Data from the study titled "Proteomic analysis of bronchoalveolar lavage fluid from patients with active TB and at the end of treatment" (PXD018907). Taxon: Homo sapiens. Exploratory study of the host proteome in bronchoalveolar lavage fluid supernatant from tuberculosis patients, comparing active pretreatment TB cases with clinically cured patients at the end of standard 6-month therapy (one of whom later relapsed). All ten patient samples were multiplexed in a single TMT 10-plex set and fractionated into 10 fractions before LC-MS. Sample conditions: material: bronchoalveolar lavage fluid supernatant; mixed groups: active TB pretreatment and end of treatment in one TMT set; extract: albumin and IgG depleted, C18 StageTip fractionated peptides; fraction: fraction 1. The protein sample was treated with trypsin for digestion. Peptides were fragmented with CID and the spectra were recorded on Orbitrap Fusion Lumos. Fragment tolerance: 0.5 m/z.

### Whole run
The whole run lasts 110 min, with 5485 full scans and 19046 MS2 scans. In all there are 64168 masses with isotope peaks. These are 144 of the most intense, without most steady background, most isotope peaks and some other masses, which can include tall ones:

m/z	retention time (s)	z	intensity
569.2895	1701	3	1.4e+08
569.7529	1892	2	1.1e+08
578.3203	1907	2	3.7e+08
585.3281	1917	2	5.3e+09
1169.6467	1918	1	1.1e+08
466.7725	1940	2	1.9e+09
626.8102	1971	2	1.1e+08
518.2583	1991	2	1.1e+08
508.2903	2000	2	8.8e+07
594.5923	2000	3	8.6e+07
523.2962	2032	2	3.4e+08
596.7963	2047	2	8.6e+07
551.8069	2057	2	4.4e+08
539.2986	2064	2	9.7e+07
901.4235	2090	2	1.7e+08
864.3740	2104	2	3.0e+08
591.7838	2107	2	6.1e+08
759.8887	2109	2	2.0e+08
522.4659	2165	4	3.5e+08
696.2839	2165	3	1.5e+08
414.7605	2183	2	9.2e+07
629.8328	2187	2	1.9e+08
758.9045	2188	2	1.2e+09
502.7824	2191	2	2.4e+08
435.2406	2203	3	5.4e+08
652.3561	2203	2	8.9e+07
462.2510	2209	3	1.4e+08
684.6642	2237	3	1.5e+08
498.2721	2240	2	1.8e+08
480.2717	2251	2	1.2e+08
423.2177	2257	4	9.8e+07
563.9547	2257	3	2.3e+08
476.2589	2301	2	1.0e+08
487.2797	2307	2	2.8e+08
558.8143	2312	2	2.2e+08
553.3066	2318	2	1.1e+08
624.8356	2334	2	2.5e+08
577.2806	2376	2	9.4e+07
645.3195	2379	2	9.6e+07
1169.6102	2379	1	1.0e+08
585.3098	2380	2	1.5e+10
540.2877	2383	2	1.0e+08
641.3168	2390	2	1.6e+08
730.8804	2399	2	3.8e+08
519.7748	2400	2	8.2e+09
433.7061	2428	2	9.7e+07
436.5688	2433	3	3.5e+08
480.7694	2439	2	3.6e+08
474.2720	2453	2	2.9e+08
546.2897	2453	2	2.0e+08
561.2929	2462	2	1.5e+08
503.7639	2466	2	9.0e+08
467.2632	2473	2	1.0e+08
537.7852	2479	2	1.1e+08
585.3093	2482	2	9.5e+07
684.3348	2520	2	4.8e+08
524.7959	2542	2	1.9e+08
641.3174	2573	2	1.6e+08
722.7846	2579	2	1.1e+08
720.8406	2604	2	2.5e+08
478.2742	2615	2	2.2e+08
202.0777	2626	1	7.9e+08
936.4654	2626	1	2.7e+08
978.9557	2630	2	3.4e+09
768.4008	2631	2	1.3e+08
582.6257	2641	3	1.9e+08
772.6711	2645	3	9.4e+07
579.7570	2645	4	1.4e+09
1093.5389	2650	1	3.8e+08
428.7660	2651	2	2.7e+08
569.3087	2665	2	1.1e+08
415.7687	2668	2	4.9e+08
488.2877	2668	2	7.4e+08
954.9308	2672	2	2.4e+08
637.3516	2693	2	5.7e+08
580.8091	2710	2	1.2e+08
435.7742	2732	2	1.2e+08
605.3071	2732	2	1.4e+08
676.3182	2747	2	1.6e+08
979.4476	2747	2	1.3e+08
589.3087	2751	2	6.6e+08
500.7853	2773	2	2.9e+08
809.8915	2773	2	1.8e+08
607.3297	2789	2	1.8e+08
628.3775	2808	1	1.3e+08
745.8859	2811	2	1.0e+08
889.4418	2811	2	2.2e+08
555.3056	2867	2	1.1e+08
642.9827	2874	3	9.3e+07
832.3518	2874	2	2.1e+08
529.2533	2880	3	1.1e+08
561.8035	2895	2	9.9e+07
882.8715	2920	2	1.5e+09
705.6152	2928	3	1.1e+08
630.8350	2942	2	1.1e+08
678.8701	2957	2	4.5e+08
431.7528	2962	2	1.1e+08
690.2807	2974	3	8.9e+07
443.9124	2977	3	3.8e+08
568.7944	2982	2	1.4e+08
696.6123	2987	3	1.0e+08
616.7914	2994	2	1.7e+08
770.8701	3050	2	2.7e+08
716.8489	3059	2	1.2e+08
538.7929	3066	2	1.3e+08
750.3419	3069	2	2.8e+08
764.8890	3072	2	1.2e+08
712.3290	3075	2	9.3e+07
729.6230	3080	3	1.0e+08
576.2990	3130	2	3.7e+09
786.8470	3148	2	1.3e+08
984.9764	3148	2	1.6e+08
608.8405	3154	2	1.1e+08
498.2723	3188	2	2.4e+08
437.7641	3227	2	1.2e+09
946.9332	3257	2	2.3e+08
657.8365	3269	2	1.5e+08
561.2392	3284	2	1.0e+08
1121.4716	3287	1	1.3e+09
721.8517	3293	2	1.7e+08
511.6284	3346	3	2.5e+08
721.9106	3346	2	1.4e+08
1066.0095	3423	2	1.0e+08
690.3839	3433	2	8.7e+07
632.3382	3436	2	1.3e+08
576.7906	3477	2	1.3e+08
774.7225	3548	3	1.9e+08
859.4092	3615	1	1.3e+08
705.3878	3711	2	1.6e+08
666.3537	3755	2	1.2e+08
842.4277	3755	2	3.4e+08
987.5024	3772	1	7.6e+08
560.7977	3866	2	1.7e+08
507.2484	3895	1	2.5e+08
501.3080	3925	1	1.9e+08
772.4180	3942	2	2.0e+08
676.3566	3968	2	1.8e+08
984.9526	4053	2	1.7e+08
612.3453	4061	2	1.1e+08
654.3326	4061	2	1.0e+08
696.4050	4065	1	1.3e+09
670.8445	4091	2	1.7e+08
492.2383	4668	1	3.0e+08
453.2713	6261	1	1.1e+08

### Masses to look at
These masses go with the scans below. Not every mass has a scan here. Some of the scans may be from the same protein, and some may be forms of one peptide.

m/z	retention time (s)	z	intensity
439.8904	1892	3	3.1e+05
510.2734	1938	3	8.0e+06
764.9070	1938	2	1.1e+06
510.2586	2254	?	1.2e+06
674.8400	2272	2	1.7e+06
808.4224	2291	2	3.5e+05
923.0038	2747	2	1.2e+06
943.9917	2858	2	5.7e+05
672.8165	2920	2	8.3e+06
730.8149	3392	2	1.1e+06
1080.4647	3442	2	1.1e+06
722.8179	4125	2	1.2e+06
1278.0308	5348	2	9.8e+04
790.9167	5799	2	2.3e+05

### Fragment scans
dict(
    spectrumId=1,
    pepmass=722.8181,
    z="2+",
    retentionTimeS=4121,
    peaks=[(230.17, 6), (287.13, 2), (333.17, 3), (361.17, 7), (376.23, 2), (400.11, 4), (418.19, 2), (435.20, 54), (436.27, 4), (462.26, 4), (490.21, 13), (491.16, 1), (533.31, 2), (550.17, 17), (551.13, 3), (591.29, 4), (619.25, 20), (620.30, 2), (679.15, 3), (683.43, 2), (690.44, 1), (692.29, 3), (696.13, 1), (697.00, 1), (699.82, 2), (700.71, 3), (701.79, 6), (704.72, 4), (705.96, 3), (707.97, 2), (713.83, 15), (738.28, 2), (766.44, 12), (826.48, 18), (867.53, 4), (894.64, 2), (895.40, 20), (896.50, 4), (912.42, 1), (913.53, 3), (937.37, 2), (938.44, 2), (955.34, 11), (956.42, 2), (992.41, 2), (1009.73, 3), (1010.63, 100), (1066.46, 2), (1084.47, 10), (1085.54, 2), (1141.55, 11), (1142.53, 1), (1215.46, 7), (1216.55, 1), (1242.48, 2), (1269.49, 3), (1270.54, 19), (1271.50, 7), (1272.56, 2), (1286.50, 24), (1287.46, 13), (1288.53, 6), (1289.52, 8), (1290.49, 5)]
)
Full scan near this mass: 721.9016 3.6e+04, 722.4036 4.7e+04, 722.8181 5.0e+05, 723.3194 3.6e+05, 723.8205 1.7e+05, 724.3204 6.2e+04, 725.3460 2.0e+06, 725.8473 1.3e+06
Proposed peptides: {"(tmt)-MEEFEDMER": "high"}
Protein: Gamma-interferon-inducible lysosomal thiol reductase (IFI30, P13284)
Marked peaks: 287.13 y2-NH3, 333.17 a1, 361.17 b1, 418.19 y3-NH3, 435.20 y3, 436.27 y3 13C, 462.26 a2, 490.21 b2, 491.16 b2 13C, 550.17 y4, 551.13 y4 13C, 591.29 a3, 619.25 b3, 620.30 b3 13C, 679.15 y5, 713.83 precursor-H2O 2+, 766.44 b4, 826.48 y6, 895.40 b5, 896.50 b5 13C, 937.37 y7-H2O, 955.34 y7, 956.42 y7 13C, 992.41 b6-H2O, 1010.63 b6, 1084.47 y8, 1085.54 y8 13C, 1141.55 b7, 1142.53 b7 13C, 1270.54 b8, 1271.50 b8 13C

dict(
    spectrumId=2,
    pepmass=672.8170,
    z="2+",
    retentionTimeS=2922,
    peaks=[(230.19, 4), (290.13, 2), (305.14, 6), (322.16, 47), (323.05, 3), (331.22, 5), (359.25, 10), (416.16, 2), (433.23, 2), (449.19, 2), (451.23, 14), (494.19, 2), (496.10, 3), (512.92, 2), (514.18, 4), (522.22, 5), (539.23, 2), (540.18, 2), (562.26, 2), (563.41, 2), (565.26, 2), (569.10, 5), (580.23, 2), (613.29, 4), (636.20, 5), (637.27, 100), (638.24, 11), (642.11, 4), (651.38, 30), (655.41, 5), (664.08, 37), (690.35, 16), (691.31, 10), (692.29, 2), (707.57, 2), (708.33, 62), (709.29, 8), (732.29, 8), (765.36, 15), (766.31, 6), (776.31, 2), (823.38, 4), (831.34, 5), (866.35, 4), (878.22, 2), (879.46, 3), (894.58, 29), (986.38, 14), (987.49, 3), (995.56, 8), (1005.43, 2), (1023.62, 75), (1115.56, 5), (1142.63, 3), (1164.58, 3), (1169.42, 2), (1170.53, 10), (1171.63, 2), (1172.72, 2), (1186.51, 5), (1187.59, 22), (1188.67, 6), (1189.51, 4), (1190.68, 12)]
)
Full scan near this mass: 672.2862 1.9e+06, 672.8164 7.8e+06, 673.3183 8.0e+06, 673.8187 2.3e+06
Proposed peptides: {"(tmt)-EYDQEEFR": "high"}
Protein: Radial spoke head 1 homolog (RSPH1, Q8WYR4)
Marked peaks: 305.14 y2-NH3, 322.16 y2, 331.22 a1, 359.25 b1, 433.23 y3-H2O, 451.23 y3, 522.22 b2, 562.26 y4-H2O, 580.23 y4, 637.27 b3, 638.24 b3 13C, 664.08 precursor-H2O 2+, 690.35 y5-H2O, 708.33 y5, 709.29 y5 13C, 765.36 b4, 766.31 b4 13C, 823.38 y6, 894.58 b5, 986.38 y7, 987.49 y7 13C, 1005.43 b6-H2O, 1023.62 b6, 1170.53 b7, 1171.63 b7 13C

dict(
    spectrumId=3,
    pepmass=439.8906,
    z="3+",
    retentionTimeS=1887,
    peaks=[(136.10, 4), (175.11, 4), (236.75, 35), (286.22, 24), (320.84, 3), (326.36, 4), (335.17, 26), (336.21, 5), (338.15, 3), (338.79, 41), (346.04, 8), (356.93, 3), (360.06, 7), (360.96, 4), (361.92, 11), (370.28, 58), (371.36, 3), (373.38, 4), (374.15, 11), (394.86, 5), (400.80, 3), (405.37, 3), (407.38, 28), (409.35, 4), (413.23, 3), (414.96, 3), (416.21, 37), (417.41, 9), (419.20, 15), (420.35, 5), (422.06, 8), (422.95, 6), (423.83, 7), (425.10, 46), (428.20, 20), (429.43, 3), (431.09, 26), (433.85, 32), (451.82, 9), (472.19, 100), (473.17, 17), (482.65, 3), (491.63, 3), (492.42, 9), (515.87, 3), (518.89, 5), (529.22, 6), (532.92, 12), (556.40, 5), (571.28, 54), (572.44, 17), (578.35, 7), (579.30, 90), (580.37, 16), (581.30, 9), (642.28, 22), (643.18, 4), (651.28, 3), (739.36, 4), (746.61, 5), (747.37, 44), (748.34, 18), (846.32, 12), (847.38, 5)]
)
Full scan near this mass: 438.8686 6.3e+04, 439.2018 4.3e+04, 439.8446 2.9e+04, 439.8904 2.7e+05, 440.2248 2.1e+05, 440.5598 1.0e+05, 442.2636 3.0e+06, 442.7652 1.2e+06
Proposed peptides: {"(tmt)-GEYPAVHC(cam)R": "high"}
Protein: Solute carrier family 15 member 2 (SLC15A2, Q16348)
Marked peaks: 136.10 imm. Y, 175.11 y1, 236.75 y3 2+, 286.22 y4 2+, 335.17 y2, 338.79 b4 2+, 370.28 y6 2+, 374.15 b5 2+, 416.21 b2, 417.41 b2 13C, 423.83 b6 2+, 433.85 precursor-H2O 3+, 451.82 y7 2+, 472.19 y3, 473.17 y3 13C, 492.42 b7 2+, 571.28 y4, 579.30 b3, 580.37 b3 13C, 642.28 y5, 643.18 y5 13C, 739.36 y6, 747.37 b5, 748.34 b5 13C, 846.32 b6, 847.38 b6 13C

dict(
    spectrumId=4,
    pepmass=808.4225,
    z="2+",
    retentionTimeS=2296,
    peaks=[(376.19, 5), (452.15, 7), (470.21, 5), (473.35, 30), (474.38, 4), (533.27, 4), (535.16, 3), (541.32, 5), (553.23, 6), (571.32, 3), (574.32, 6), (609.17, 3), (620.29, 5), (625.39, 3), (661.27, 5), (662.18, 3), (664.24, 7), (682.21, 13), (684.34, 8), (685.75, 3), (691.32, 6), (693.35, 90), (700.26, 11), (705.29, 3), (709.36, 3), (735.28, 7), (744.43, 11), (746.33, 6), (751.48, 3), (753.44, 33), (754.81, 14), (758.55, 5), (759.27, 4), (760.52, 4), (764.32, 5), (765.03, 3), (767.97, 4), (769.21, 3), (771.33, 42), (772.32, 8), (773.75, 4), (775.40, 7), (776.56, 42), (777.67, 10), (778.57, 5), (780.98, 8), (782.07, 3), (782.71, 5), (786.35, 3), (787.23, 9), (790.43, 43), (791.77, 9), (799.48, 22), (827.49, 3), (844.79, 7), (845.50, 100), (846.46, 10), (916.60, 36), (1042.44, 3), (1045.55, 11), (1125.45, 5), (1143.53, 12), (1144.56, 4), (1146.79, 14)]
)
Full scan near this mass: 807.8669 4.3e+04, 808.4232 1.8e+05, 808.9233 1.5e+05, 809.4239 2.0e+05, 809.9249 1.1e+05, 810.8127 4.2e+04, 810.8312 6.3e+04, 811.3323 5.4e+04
Proposed peptides: {"ETPAATEAPSSTPK(tmt)": "high"}
Protein: Brain acid soluble protein 1 (BASP1, P80723)
Marked peaks: 376.19 y1, 452.15 b5-H2O, 470.21 b5, 473.35 y2, 474.38 y2 13C, 553.23 b6-H2O, 571.32 b6, 574.32 y3, 682.21 b7-H2O, 693.35 y12 2+, 700.26 b7, 753.44 b8-H2O, 771.33 b8, 772.32 b8 13C, 799.48 precursor-H2O 2+, 827.49 y6-H2O, 845.50 y6, 846.46 y6 13C, 916.60 y7, 1042.44 b11, 1045.55 y8, 1125.45 b12-H2O, 1143.53 b12, 1144.56 b12 13C, 1146.79 y9

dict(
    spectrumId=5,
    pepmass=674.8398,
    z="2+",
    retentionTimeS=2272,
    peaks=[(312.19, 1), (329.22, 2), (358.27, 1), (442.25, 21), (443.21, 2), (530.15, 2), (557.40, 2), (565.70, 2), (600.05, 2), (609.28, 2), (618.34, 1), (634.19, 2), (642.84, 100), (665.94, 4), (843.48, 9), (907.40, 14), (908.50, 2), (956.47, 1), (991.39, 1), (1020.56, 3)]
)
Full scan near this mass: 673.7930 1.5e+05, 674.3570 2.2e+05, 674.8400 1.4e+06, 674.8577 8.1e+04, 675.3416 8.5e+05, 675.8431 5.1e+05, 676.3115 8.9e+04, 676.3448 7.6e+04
Proposed peptides: {"(tmt)-QASM(ox)EDIPGR": "fairly high"}
Protein: Latexin (LXN, Q9BS40)
Marked peaks: 329.22 y3, 358.27 b1, 442.25 y4, 443.21 y4 13C, 665.94 precursor-H2O 2+, 907.40 b6, 908.50 b6 13C, 1020.56 b7

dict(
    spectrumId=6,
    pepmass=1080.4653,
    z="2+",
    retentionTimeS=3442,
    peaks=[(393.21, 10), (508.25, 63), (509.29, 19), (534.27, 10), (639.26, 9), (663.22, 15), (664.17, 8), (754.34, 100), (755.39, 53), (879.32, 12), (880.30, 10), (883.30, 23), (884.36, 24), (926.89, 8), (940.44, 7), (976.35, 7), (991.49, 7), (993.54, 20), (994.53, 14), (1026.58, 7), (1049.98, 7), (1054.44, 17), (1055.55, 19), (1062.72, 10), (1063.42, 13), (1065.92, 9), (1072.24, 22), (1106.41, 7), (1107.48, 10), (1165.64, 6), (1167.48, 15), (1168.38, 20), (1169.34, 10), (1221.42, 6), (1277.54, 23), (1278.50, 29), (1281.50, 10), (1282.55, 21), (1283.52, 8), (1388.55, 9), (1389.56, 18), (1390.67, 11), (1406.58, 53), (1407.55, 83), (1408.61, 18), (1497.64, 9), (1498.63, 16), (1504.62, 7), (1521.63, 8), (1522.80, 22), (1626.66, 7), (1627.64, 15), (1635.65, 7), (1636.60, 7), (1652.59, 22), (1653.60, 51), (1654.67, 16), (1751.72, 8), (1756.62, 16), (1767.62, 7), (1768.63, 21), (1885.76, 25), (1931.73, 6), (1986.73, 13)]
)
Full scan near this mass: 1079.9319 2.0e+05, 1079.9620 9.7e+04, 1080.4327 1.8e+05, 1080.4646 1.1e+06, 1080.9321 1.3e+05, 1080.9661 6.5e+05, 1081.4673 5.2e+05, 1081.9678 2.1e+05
Proposed peptides: {"(tmt)-YDMDEGNINSEEEETR": "high"}
Protein: Radial spoke head 1 homolog (RSPH1, Q8WYR4)
Marked peaks: 393.21 b1, 508.25 b2, 509.29 b2 13C, 534.27 y4, 639.26 b3, 663.22 y5, 664.17 y5 13C, 754.34 b4, 755.39 b4 13C, 879.32 y7, 883.30 b5, 884.36 y15 2+, 940.44 b6, 976.35 y8-NH3, 993.54 y8, 994.53 y8 13C, 1026.58 a7, 1054.44 b7, 1106.41 y9, 1167.48 b8, 1277.54 y11, 1281.50 b9, 1388.55 y12-H2O, 1389.56 y12-NH3, 1390.67 y12-NH3 13C, 1406.58 y12, 1497.64 b11, 1504.62 y13-NH3, 1521.63 y13, 1626.66 b12, 1635.65 y14-NH3, 1636.60 y14-NH3 13C, 1652.59 y14, 1767.62 y15

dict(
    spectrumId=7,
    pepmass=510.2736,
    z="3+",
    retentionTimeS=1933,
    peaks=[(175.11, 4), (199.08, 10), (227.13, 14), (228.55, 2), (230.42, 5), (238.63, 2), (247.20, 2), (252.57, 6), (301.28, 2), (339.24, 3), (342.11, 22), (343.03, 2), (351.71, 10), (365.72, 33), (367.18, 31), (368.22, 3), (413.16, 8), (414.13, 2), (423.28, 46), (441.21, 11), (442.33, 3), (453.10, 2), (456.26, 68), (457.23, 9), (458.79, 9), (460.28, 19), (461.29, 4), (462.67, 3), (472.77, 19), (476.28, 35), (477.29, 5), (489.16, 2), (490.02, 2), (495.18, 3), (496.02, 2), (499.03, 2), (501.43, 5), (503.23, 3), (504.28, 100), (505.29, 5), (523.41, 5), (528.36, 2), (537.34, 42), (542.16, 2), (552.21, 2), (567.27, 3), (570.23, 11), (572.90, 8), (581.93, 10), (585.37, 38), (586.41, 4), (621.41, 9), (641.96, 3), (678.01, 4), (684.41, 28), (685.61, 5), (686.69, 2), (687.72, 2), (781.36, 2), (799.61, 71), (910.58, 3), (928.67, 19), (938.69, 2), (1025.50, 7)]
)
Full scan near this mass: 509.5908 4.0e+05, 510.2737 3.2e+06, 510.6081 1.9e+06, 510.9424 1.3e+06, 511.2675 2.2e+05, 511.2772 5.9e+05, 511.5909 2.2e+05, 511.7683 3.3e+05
Proposed peptides: {"(tmt)-HHPEDVEPALR": "high"}
Protein: Aldo-keto reductase family 1 member A1 (AKR1A1, P14550)
Marked peaks: 175.11 y1, 301.28 b3 2+, 339.24 a1, 365.72 b4 2+, 367.18 b1, 368.22 b1 13C, 423.28 b5 2+, 456.26 y4, 457.23 y4 13C, 472.77 b6 2+, 476.28 a2, 504.28 b2, 505.29 b2 13C, 537.34 b7 2+, 581.93 y10 2+, 585.37 y5, 586.41 y5 13C, 621.41 b9 2+, 678.01 b10 2+, 684.41 y6, 685.61 y6 13C, 799.61 y7, 928.67 y8, 1025.50 y9

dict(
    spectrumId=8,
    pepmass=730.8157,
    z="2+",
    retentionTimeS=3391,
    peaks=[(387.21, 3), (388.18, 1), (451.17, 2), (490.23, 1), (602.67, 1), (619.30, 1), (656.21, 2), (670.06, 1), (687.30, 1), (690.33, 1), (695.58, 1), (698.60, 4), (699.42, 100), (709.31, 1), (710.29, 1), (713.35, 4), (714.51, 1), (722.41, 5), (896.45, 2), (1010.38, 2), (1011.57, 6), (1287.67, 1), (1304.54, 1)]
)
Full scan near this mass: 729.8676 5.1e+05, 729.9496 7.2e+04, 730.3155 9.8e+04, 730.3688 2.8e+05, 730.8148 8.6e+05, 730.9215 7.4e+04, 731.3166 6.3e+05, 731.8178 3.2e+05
Compared with scan 1, this peptide measures about 16.00 Da heavier. Shared peaks include that scan's b2, b3 and b6. Shifted by that mass: that scan's y3 to 451.17.
Proposed peptides: {"(tmt)-MEEFEDM(ox)ER": "medium"}
Protein: Gamma-interferon-inducible lysosomal thiol reductase (IFI30, P13284), if the peptide is right
Marked peaks: 451.17 y3, 490.23 b2, 619.30 b3, 1010.38 b6

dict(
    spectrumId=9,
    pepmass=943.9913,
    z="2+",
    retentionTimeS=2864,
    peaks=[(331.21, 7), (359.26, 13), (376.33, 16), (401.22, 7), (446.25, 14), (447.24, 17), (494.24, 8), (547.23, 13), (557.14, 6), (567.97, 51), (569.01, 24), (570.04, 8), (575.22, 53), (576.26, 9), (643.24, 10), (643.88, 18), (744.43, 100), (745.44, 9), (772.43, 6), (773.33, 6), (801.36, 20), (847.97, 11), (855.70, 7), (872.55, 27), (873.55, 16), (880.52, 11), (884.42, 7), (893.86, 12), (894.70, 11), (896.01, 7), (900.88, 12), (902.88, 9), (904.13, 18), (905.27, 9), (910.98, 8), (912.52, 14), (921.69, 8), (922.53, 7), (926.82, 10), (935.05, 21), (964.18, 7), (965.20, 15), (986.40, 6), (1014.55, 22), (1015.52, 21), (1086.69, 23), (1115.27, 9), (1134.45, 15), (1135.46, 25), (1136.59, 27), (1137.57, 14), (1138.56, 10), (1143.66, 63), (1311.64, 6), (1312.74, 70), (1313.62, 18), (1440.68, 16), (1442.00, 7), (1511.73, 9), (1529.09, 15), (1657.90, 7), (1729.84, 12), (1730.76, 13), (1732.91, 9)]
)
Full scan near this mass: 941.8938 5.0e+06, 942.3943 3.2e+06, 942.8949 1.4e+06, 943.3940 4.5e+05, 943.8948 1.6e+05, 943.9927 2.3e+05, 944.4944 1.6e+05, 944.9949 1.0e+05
Proposed peptides: {"(tmt)-ESEPQ(deam)AAAEPAEAK(tmt)": "high"}
Protein: Brain acid soluble protein 1 (BASP1, P80723)
Marked peaks: 331.21 a1, 359.26 b1, 376.33 y1, 446.25 b2, 447.24 y2, 547.23 a3, 557.14 b3-H2O, 575.22 b3, 744.43 y5, 745.44 y5 13C, 773.33 a5, 801.36 b5, 872.55 b6, 935.05 precursor-H2O 2+, 986.40 a8, 1014.55 b8, 1086.69 y9, 1143.66 b9, 1311.64 b11, 1312.74 y11, 1313.62 y11 13C, 1440.68 b12, 1442.00 y12, 1511.73 b13

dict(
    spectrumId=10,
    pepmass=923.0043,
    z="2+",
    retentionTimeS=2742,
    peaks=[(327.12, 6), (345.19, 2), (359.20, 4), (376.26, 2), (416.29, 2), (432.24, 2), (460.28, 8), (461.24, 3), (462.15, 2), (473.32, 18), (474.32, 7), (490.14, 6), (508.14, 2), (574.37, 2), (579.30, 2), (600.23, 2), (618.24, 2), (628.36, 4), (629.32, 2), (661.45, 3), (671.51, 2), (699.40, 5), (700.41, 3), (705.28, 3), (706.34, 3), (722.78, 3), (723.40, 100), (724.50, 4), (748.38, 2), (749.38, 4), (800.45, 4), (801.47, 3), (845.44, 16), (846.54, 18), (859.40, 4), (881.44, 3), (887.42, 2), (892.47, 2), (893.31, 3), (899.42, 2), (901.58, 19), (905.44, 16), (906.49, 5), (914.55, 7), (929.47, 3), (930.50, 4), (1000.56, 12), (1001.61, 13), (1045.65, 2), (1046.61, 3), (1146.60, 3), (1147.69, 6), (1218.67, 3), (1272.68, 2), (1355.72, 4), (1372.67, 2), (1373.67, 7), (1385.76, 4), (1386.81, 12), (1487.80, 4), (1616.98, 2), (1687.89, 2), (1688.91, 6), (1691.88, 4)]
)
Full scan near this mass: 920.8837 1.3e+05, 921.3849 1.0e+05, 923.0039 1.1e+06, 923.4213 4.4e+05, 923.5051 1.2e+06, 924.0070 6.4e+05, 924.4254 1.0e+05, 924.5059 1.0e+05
Against scan 4, this peptide measures about 229.16 Da heavier. Recurring here: that scan's y1, y2, y3, y6, y8 and y9. Moved by the same mass: that scan's b5 to 699.40, b6 to 800.45, b7 to 929.47, b8 to 1000.56, b12 to 1372.67.
Proposed peptides: {"(tmt)-ETPAATEAPSSTPK(tmt)": "high"}
Protein: Brain acid soluble protein 1 (BASP1, P80723)
Marked peaks: 359.20 b1, 376.26 y1, 432.24 a2, 460.28 b2, 461.24 b2 13C, 473.32 y2, 474.32 y2 13C, 574.37 y3, 628.36 b4, 629.32 b4 13C, 661.45 y4, 699.40 b5, 700.41 b5 13C, 748.38 y5, 800.45 b6, 845.44 y6, 899.42 y7-NH3, 901.58 a7, 929.47 b7, 1000.56 b8, 1045.65 y8, 1146.60 y9, 1372.67 b12, 1385.76 y12

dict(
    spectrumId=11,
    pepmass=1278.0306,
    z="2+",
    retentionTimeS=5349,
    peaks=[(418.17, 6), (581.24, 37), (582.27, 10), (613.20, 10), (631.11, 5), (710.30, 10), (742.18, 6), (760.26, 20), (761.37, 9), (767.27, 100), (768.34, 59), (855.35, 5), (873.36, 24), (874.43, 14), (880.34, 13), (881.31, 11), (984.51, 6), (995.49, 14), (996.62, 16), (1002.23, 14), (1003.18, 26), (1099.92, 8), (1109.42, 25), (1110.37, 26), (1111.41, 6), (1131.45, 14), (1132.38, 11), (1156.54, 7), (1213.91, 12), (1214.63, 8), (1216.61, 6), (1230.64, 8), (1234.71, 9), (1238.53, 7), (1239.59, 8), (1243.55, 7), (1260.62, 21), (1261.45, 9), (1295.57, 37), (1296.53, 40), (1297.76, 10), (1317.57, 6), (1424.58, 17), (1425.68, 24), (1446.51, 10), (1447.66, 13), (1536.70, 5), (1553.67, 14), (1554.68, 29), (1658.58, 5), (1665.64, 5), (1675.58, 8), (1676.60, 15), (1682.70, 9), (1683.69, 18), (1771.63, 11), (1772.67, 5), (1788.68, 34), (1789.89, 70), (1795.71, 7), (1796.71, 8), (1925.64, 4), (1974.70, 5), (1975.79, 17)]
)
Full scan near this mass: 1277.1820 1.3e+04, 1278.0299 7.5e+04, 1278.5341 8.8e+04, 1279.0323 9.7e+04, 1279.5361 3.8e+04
Proposed peptides: {"(ac)-SDLGSEELEEEGENDIGEYEGGR": "high"}
Protein: Radial spoke head 1 homolog (RSPH1, Q8WYR4)
Marked peaks: 418.17 y4, 581.24 y5, 582.27 y5 13C, 613.20 b6-H2O, 631.11 b6, 710.30 y6, 742.18 b7-H2O, 760.26 b7, 761.37 b7 13C, 767.27 y7, 768.34 y7 13C, 855.35 b8-H2O, 873.36 b8, 874.43 b8 13C, 880.34 y8, 984.51 b9-H2O, 995.49 y9, 1099.92 y20 2+, 1109.42 y10, 1131.45 b10, 1132.38 b10 13C, 1238.53 y11, 1243.55 b11-NH3, 1260.62 b11, 1261.45 b11 13C, 1295.57 y12, 1317.57 b12, 1424.58 y13, 1446.51 b13, 1536.70 y14-NH3, 1553.67 y14, 1658.58 b15-NH3, 1665.64 y15-NH3, 1675.58 b15, 1682.70 y15, 1771.63 b16-NH3, 1772.67 b16-NH3 13C, 1788.68 b16, 1795.71 y16, 1796.71 y16 13C, 1974.70 b18

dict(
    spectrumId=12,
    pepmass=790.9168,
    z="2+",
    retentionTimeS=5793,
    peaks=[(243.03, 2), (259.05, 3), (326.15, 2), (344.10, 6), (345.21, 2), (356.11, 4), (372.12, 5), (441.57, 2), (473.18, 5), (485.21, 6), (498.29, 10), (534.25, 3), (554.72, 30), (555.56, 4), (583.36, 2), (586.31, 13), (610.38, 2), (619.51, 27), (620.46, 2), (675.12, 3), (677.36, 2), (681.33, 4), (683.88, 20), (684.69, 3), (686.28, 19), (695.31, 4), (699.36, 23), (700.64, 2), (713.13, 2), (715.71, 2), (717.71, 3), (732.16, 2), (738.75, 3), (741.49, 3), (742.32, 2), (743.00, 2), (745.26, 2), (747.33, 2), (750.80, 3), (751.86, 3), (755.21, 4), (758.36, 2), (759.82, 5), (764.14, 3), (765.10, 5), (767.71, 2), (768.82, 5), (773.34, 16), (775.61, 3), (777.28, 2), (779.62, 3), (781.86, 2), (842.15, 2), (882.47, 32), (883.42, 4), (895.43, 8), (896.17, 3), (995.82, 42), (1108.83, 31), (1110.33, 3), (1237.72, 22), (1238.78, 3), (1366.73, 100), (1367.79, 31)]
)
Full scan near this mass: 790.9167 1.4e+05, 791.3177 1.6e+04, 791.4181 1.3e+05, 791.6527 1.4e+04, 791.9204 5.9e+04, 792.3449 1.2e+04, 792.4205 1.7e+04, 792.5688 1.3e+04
Proposed peptides: {"(tmt)-DPDEPVLLEEPV": "high"}
Protein: Aldo-keto reductase family 1 member A1 (AKR1A1, P14550)
Marked peaks: 326.15 y3-H2O, 344.10 y3, 345.21 b1, 473.18 y4, 586.31 y5, 681.33 y6-H2O, 686.28 b4, 699.36 y6, 882.47 b6, 883.42 b6 13C, 895.43 y8, 1237.72 b9, 1238.78 b9 13C, 1366.73 b10, 1367.79 b10 13C

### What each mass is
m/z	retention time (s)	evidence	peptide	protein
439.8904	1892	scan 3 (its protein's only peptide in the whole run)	(tmt)-GEYPAVHC(cam)R	SLC15A2 (rests on one peptide)
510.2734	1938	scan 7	(tmt)-HHPEDVEPALR	AKR1A1
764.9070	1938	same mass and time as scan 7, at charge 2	(tmt)-HHPEDVEPALR	AKR1A1
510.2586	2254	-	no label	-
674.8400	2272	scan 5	(tmt)-QASM(ox)EDIPGR	LXN
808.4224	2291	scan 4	ETPAATEAPSSTPK(tmt)	BASP1
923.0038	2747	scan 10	(tmt)-ETPAATEAPSSTPK(tmt)	BASP1
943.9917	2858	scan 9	(tmt)-ESEPQ(deam)AAAEPAEAK(tmt)	BASP1
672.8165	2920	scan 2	(tmt)-EYDQEEFR	RSPH1
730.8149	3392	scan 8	(tmt)-MEEFEDM(ox)ER (uncertain)	IFI30, if the peptide is right
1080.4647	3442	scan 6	(tmt)-YDMDEGNINSEEEETR	RSPH1
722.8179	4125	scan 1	(tmt)-MEEFEDMER	IFI30
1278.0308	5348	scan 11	(ac)-SDLGSEELEEEGENDIGEYEGGR	RSPH1
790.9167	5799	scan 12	(tmt)-DPDEPVLLEEPV	AKR1A1

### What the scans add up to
- Scans 2, 6 and 11: 3 peptides of Radial spoke head 1 homolog (RSPH1, Q8WYR4). These scans cover residues 2-24 and 280-303 of its 309 residues.
- Scans 4, 9 and 10: 2 peptides of Brain acid soluble protein 1 (BASP1, P80723). These scans cover residues 39-52 and 185-198 of its 227 residues.
- Scans 7 and 12: 2 peptides of Aldo-keto reductase family 1 member A1 (AKR1A1, P14550). These scans cover residues 86-96 and 222-233 of its 325 residues.